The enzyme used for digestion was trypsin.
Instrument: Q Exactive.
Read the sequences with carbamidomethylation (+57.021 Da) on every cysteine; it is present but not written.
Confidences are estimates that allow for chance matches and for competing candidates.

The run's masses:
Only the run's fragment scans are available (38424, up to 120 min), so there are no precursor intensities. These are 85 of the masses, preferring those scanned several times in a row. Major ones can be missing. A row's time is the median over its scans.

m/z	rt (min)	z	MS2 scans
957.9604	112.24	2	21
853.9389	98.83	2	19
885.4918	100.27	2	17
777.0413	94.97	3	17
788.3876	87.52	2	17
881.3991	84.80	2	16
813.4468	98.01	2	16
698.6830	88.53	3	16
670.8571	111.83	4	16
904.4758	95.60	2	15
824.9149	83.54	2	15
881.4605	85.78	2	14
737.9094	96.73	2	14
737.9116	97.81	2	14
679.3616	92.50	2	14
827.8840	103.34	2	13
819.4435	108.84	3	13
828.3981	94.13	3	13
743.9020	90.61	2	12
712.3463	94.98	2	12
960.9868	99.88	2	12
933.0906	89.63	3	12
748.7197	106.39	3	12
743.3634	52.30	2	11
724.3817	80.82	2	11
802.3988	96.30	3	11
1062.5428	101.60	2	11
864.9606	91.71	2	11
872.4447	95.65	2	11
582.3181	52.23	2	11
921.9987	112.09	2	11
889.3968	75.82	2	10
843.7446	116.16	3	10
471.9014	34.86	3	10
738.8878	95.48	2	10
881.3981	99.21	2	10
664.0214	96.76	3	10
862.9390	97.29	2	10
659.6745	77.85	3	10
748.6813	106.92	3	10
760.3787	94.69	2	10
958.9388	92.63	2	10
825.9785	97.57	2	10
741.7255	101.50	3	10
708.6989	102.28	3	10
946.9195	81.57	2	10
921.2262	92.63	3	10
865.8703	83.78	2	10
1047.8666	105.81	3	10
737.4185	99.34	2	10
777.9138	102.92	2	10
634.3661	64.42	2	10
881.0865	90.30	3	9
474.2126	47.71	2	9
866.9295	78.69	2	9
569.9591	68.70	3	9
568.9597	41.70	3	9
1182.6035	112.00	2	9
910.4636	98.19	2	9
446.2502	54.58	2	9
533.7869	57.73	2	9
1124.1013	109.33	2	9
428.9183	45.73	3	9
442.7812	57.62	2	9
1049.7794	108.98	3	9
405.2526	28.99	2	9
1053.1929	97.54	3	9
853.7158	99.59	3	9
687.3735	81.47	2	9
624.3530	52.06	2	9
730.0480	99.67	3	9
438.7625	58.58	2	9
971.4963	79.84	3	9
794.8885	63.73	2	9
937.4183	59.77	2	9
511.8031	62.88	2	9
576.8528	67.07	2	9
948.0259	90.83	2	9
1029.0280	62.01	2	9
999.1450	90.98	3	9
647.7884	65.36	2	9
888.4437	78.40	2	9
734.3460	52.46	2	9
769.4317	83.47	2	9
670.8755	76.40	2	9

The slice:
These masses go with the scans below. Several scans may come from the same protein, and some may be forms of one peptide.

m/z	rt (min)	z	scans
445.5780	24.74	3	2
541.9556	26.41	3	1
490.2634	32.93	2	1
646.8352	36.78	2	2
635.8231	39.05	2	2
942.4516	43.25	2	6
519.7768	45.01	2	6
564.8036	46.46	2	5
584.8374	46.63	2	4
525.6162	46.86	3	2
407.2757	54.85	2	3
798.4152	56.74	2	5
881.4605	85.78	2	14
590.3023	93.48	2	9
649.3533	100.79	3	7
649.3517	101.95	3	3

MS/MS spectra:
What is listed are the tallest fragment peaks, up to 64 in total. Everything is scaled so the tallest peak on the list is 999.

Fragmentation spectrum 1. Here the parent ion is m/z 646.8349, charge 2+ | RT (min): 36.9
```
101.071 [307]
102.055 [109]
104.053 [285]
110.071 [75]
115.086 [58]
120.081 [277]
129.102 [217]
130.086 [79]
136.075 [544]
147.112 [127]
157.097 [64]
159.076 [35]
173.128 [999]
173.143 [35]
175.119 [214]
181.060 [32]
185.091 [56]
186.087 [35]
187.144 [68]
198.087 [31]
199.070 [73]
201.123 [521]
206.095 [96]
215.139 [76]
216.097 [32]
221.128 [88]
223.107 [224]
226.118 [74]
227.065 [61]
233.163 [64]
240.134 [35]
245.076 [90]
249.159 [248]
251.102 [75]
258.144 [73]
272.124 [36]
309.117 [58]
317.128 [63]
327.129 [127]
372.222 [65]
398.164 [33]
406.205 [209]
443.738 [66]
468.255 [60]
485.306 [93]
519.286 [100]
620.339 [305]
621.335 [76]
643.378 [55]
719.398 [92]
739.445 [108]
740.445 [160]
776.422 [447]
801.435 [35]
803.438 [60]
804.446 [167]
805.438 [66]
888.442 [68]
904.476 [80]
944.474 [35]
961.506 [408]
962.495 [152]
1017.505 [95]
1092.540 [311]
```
Assignment: TVTSRNVEMQK [90%]
Labelled peaks: imm Q at 101.071, imm E at 102.055, imm M at 104.053, y1-H2O at 129.102, y1-NH3 at 130.086, y1 at 147.112, a2 at 173.128, b2 at 201.123, y2-NH3 at 258.144, y3 at 406.205, y7-H2O²⁺ at 443.738, y7 at 904.476, y9 at 1092.540

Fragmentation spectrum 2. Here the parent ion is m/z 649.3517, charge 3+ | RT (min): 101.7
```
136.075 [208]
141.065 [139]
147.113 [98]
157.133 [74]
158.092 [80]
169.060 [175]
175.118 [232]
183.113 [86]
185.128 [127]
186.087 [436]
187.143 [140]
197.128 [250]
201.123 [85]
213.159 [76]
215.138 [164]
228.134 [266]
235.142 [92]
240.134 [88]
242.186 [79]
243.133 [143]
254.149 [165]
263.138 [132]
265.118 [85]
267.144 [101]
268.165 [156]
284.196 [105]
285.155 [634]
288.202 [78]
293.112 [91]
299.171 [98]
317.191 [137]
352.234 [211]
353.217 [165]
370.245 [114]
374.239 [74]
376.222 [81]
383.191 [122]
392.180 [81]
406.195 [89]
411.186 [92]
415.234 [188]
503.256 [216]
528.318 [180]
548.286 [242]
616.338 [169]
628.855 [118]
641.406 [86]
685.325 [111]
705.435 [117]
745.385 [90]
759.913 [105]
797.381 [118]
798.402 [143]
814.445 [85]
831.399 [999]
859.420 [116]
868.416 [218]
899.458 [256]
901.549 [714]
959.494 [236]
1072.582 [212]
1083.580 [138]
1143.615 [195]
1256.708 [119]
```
Assignment: IGIFQDLAERLKEEER [90%]
Labelled peaks: y1-NH3 at 158.092, y1 at 175.118, b3 at 284.196, b11²⁺ at 628.855, b10 at 1143.615, b11 at 1256.708

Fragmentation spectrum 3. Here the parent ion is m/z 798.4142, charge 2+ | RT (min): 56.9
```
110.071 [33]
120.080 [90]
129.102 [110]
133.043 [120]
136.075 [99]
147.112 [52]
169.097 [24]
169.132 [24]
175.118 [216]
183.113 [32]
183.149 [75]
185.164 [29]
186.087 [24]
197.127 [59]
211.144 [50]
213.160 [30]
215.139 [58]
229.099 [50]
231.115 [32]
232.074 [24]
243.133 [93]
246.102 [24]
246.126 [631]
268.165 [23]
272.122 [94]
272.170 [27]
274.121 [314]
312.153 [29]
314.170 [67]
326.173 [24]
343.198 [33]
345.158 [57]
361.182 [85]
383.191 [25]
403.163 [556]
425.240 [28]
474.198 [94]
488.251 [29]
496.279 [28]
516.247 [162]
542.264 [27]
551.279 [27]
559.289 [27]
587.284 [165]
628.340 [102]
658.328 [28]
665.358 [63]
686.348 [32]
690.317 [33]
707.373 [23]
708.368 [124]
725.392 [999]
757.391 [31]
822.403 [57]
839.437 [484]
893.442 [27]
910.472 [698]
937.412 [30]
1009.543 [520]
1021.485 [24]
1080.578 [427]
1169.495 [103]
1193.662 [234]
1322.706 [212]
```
Assignment: no reliable match

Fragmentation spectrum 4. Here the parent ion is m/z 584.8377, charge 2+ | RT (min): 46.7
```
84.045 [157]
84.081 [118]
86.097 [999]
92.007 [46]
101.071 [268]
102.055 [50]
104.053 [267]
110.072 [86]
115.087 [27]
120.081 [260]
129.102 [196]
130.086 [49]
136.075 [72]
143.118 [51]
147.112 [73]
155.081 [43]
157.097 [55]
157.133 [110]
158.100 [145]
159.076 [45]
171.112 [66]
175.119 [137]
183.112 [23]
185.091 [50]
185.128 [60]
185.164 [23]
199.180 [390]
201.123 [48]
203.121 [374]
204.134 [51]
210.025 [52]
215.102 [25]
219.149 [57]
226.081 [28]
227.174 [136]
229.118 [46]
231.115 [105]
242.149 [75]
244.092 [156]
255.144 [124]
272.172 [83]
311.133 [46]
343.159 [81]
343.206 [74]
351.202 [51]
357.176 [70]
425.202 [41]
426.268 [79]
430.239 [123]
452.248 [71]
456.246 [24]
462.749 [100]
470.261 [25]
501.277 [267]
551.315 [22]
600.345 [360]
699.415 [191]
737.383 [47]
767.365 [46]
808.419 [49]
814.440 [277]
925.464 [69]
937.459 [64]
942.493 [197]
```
Assignment: NLDILVATPGR [95%]
Labelled peaks: imm L/I at 86.097, y1 at 175.119, b3 at 343.159, y4 at 430.239, b4 at 456.246, y5 at 501.277, b5-H2O at 551.315, y6 at 600.345
Another precursor seems to contribute: MVEAADVTFGK/2 at m/z 584.29, with y1 at 147.112, y2 at 204.134, b2 at 231.115, y3 at 351.202, y4 at 452.248, y7 at 737.383, y8 at 808.419, y9 at 937.459

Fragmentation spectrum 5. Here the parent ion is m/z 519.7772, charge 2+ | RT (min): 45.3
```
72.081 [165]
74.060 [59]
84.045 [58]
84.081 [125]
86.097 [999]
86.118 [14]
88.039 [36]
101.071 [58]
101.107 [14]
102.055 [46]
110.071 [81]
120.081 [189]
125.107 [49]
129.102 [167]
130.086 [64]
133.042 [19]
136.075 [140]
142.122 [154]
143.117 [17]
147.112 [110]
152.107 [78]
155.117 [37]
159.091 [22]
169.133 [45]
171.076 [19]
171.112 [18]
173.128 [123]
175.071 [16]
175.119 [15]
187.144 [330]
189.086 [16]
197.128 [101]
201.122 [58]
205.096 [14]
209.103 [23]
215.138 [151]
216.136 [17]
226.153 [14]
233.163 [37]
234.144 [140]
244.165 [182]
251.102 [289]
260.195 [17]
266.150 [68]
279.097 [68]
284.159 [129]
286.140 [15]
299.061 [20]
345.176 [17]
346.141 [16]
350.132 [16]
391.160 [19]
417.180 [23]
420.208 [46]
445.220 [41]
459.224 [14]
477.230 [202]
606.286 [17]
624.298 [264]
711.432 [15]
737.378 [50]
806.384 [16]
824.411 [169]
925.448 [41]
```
Assignment: TLSVSEM(+15.99)KK [90%]
Labelled peaks: imm V at 72.081, a1 at 74.060, imm E-H2O at 84.045, imm K-NH3 at 84.081, imm L/I at 86.097, imm K at 101.107, imm E at 102.055, y1-H2O at 129.102, y1-NH3 at 130.086, y1 at 147.112, internal LS-CO at 173.128, a2 at 187.144, b2-H2O at 197.128, internal LS at 201.122, b2 at 215.138, b3-H2O at 284.159, y6 at 737.378, y7 at 824.411

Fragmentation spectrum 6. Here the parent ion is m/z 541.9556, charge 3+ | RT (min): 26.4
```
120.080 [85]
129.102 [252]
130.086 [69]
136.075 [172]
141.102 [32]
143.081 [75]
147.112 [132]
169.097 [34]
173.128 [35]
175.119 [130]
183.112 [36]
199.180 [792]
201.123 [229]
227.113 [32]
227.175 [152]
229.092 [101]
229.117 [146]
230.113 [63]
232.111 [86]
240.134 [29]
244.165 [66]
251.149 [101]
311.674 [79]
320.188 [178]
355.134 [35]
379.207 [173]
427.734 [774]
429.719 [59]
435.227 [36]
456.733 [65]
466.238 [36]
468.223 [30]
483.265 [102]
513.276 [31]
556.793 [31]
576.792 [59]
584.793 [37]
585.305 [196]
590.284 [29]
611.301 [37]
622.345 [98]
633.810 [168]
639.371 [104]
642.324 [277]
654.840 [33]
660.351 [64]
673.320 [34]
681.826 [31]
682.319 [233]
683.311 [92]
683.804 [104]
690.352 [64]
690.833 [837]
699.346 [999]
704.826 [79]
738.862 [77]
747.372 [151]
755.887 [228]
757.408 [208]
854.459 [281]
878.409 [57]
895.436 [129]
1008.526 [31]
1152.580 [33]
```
Assignment: IINTNWEAIMPPPK [80%]; else something unlisted [20%]
Labelled peaks: y1-H2O at 129.102, y1-NH3 at 130.086, y1 at 147.112, a2 at 199.180, b2 at 227.175, y2 at 244.165, y11-NH3²⁺ at 633.810, y11²⁺ at 642.324, y12-NH3²⁺ at 690.833, y12²⁺ at 699.346, y13-NH3²⁺ at 747.372, y13²⁺ at 755.887

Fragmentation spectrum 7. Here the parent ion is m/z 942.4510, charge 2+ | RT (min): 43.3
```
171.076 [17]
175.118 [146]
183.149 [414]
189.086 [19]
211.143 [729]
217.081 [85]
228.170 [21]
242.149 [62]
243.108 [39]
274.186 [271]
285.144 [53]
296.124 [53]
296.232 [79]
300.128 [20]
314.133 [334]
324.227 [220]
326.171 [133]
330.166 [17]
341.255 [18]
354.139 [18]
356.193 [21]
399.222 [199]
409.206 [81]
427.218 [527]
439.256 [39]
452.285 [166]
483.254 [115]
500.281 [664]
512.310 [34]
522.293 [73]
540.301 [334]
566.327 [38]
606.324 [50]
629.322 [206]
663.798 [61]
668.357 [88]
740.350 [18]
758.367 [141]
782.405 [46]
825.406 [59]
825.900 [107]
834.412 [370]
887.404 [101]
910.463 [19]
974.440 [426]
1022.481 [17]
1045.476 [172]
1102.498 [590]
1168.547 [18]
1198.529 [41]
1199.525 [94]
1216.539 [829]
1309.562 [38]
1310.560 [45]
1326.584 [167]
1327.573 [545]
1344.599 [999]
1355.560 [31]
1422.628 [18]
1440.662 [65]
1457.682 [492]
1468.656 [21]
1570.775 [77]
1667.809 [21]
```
Assignment: LLYCSFCGKSQHEVR [85%]; else something unlisted [15%]
Labelled peaks: y1 at 175.118, y2 at 274.186, b11-H2O²⁺ at 663.798, b10-H2O at 1198.529, b10-NH3 at 1199.525, b10 at 1216.539, b11-H2O at 1326.584, b11-NH3 at 1327.573, b11 at 1344.599

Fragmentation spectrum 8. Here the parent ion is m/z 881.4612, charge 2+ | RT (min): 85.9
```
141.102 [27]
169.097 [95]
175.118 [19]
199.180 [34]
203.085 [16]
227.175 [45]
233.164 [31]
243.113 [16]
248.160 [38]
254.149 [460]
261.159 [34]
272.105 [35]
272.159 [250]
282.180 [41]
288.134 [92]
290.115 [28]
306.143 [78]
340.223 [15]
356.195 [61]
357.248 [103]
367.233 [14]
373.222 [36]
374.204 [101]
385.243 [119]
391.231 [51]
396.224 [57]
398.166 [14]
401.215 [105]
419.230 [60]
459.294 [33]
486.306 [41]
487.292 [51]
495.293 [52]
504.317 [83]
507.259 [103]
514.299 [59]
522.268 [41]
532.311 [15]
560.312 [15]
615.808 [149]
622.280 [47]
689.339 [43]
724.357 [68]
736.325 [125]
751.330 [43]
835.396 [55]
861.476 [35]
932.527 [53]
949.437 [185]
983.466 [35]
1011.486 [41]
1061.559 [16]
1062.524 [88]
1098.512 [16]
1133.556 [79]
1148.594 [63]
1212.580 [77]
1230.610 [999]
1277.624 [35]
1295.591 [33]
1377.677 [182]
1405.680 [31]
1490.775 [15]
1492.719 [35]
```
Assignment: unknown

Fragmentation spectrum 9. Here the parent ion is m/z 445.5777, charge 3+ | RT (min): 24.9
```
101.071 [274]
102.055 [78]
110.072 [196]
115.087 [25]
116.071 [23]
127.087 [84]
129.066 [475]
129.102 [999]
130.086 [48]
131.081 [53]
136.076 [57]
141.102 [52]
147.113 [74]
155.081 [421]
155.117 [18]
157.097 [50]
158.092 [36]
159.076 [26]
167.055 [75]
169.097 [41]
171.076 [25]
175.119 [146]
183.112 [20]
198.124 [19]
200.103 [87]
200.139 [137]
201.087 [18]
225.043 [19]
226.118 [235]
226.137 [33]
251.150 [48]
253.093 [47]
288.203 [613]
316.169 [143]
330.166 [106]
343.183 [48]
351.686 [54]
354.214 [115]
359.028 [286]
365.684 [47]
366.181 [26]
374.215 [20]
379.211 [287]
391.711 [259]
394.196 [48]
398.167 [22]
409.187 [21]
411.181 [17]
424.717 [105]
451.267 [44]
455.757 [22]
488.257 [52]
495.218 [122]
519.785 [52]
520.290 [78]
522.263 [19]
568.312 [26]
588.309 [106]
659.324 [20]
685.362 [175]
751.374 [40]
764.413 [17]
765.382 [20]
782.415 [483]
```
Assignment: no peptide assigned

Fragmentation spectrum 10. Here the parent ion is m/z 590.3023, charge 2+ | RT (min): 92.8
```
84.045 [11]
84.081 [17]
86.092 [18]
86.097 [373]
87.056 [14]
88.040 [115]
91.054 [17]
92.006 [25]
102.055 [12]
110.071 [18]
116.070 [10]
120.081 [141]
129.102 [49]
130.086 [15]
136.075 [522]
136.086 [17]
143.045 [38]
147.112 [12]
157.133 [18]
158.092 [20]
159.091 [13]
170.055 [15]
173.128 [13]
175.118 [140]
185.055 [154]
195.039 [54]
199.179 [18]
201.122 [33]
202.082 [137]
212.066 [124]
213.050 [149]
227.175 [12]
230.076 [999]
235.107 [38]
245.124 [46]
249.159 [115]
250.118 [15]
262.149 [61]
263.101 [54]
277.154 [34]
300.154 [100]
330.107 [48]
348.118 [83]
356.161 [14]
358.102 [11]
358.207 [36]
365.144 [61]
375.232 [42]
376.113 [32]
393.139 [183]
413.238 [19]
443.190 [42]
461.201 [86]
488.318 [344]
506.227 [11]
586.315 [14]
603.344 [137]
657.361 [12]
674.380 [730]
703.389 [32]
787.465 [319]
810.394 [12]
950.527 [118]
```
Assignment: not identified

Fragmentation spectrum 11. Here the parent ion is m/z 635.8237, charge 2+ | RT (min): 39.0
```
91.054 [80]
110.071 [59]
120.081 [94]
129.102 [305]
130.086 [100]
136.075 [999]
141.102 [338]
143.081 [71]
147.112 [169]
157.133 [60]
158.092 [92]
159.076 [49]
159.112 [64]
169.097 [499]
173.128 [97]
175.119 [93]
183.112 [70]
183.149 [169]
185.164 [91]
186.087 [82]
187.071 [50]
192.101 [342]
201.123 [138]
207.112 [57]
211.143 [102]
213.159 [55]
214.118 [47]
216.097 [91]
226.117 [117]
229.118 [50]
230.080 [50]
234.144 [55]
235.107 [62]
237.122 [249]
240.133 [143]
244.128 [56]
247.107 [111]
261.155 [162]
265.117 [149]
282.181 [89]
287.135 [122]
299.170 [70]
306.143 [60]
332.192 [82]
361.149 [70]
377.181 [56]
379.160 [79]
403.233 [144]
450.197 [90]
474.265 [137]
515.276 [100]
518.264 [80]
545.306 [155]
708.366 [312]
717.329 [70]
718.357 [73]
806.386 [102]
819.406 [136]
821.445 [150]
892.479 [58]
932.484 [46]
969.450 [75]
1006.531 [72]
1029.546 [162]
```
Assignment: IFSTNSFALDR [75%]; else something unlisted [25%]
Labelled peaks: imm F at 120.081, y1-NH3 at 158.092, y1 at 175.119, b2 at 261.155, y3 at 403.233, y4 at 474.265, y6 at 708.366
Another precursor seems to contribute: APAPLTAEEIEK/2 at m/z 634.84, with y1 at 147.112, b2 at 169.097, b3 at 240.133, y6 at 718.357, y7 at 819.406, y9 at 1029.546

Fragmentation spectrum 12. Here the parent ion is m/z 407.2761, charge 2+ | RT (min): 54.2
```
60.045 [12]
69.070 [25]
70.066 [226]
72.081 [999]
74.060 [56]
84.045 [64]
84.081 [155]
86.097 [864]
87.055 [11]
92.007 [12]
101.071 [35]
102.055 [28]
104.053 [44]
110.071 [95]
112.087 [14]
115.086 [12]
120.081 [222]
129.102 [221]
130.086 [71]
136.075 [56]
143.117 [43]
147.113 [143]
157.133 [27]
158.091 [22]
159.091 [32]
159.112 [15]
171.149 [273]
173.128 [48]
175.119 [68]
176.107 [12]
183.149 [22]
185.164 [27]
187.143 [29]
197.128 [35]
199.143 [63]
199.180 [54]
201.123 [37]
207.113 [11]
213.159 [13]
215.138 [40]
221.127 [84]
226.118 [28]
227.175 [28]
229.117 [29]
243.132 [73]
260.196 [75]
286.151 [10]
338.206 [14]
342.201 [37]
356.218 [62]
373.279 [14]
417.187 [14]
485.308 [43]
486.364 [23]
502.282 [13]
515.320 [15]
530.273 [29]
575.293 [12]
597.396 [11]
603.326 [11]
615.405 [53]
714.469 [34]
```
Assignment: VLDILIK [50%]; else VLDIILK [50%]
The I/L forms fit the peaks equally well.
Source protein: PAZ domain-containing protein (PANT1444_LOCUS8177, A0A7S0EFT8)
Labelled peaks (best match): imm V at 72.081, imm K-NH3 at 84.081, imm L/I at 86.097, y1-H2O at 129.102, y1-NH3 at 130.086, y1 at 147.113, a2 at 185.164, internal IL-CO at 199.180, internal LD-CO at 201.123, b2 at 213.159, internal IL at 227.175, internal LD at 229.117, y2 at 260.196, internal LDI at 342.201, y3 at 373.279, y4 at 486.364, y6 at 714.469

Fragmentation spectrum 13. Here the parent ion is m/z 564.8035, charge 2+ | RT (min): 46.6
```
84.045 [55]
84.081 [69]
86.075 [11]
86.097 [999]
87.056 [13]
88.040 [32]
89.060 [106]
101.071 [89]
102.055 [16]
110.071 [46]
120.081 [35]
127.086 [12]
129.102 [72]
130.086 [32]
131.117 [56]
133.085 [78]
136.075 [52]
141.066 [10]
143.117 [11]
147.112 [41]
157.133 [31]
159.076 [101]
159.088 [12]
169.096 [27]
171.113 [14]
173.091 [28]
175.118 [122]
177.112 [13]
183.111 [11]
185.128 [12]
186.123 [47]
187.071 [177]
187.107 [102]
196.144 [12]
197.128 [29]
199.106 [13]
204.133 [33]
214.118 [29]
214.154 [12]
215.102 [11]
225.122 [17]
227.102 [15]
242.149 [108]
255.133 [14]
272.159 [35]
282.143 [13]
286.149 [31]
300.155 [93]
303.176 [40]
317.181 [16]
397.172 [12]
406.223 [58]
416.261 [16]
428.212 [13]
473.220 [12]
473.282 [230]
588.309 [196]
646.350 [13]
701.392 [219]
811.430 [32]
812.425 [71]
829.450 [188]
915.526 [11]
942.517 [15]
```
Assignment: DLAQLVQEGR [50%]; else something unlisted [50%]
Labelled peaks: imm E-H2O at 84.045, imm L/I at 86.097, a1 at 88.040, imm Q at 101.071, imm E at 102.055, internal LA-CO at 157.133, internal EG-CO at 159.076, y1 at 175.118, internal LA at 185.128, internal EG at 187.071, internal QL-CO at 214.154, internal QL at 242.149, a3 at 272.159, b3-H2O at 282.143, b3 at 300.155, y7-H2O²⁺ at 406.223, b4 at 428.212, y5 at 588.309, y6 at 701.392, y7-NH3 at 812.425, y7 at 829.450

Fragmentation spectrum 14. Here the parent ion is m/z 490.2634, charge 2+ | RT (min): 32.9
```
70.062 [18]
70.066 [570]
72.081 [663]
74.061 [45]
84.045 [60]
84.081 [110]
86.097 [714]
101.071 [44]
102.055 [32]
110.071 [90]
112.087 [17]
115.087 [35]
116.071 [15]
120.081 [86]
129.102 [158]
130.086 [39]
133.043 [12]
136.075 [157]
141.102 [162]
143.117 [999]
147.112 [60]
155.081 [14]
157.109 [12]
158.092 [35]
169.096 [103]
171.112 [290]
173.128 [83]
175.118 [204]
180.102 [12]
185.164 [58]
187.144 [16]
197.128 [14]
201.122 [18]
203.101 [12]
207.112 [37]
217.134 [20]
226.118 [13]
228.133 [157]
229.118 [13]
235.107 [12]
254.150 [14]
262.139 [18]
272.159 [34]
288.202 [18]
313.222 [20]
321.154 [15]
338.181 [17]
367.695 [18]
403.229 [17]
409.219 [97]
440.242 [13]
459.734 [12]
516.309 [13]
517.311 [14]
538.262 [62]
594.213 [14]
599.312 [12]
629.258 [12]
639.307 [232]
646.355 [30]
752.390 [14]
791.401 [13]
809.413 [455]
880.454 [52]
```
Assignment: VAGDYSLVR [95%]
Labelled peaks: imm V at 72.081, imm L/I at 86.097, imm R-NH3 at 112.087, imm Y at 136.075, a2 at 143.117, y1-H2O at 157.109, y1-NH3 at 158.092, b2 at 171.112, internal SL-CO at 173.128, y1 at 175.118, internal SL at 201.122, b3 at 228.133, y6-H2O²⁺ at 367.695, y6 at 752.390, y7-H2O at 791.401, y7 at 809.413, y8 at 880.454

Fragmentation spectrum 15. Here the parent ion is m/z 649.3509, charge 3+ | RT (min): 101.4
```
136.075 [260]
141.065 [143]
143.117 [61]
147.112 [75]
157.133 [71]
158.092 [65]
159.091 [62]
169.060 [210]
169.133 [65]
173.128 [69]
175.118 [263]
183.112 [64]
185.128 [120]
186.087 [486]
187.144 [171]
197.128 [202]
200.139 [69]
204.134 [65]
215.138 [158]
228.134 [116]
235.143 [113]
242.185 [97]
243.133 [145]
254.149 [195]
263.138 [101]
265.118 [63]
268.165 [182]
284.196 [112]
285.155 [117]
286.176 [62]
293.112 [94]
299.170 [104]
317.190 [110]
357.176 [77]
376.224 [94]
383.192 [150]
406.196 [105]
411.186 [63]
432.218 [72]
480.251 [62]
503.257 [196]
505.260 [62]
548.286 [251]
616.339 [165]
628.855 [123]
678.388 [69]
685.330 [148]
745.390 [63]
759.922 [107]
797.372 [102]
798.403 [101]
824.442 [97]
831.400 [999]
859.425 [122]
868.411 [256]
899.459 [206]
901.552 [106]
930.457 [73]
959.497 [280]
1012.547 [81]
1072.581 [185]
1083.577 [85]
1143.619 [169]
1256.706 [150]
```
Same precursor as scan 2 and at about the same time. Recurring here: that scan's b3, b10, b11, b11²⁺ and y1.
Assignment: IGIFQDLAERLKEEER [90%]
Labelled peaks: a2 at 143.117, y1-NH3 at 158.092, y1 at 175.118, b3 at 284.196, b11²⁺ at 628.855, b10 at 1143.619, b11 at 1256.706

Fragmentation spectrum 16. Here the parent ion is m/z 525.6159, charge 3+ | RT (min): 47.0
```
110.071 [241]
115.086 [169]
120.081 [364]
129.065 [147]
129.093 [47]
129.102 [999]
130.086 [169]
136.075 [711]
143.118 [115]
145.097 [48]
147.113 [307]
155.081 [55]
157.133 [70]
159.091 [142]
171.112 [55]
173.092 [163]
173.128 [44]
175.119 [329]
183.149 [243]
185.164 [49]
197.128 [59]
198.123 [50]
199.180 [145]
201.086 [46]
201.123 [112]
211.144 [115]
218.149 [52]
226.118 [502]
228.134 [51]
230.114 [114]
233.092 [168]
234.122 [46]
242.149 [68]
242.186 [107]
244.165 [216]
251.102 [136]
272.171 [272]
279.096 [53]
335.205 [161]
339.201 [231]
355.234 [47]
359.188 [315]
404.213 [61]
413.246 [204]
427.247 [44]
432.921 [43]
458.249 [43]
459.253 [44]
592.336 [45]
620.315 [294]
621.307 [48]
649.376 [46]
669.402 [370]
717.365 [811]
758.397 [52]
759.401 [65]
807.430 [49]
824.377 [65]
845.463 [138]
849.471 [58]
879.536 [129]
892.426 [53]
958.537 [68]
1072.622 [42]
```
Assignment: GVYVVDPKPFYYK [85%]; else something unlisted [15%]
Labelled peaks: imm F at 120.081, a2 at 129.102, y1-NH3 at 130.086, imm Y at 136.075, y1 at 147.113, y5²⁺ at 359.188, y4 at 620.315, y5 at 717.365, y12²⁺ at 759.401, y6 at 845.463

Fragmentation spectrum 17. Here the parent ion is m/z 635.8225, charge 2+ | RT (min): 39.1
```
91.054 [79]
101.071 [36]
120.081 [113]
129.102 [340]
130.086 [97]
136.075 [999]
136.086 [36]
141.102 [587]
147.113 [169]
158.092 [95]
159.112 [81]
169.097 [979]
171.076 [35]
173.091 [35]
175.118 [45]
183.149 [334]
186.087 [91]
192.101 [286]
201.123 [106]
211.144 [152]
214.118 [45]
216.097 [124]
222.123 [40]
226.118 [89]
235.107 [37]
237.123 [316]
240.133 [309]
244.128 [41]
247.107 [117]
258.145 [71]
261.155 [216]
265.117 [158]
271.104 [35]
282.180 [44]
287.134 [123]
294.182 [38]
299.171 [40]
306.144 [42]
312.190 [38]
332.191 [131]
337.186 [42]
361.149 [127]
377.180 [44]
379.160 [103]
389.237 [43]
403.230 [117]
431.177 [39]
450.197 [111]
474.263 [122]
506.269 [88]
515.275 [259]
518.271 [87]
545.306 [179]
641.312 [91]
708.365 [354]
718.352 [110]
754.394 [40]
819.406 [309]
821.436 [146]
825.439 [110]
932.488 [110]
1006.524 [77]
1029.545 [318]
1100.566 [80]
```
Assignment: IFSTNSFALDR [60%]; else something unlisted [40%]
Labelled peaks: imm F at 120.081, y1-NH3 at 158.092, y1 at 175.118, b2 at 261.155, y3 at 403.230, y4 at 474.263, y6 at 708.365
Another precursor seems to contribute: APAPLTAEEIEK/2 at m/z 634.84, with y1 at 147.113, b2 at 169.097, b3 at 240.133, b4 at 337.186, y3 at 389.237, y7 at 819.406, y8 at 932.488, y9 at 1029.545

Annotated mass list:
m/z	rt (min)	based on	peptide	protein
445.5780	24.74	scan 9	unassigned	-
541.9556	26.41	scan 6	IINTNWEAIMPPPK (uncertain)	-
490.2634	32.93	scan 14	VAGDYSLVR	-
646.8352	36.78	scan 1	TVTSRNVEMQK	-
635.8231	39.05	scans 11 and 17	IFSTNSFALDR (uncertain)	-
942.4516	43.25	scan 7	LLYCSFCGKSQHEVR	-
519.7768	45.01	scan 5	TLSVSEM(+15.99)KK	-
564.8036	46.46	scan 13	DLAQLVQEGR (only a guess)	-
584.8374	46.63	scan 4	NLDILVATPGR	-
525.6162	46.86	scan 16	GVYVVDPKPFYYK	-
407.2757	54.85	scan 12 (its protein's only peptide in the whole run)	VLDILIK (I or L uncertain)	PAZ domain-containing protein (A0A7S0EFT8) (rests on one peptide)
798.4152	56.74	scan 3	unassigned	-
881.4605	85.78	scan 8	unassigned	-
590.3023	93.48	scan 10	unassigned	-
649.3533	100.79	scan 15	IGIFQDLAERLKEEER	-
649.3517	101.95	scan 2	IGIFQDLAERLKEEER	-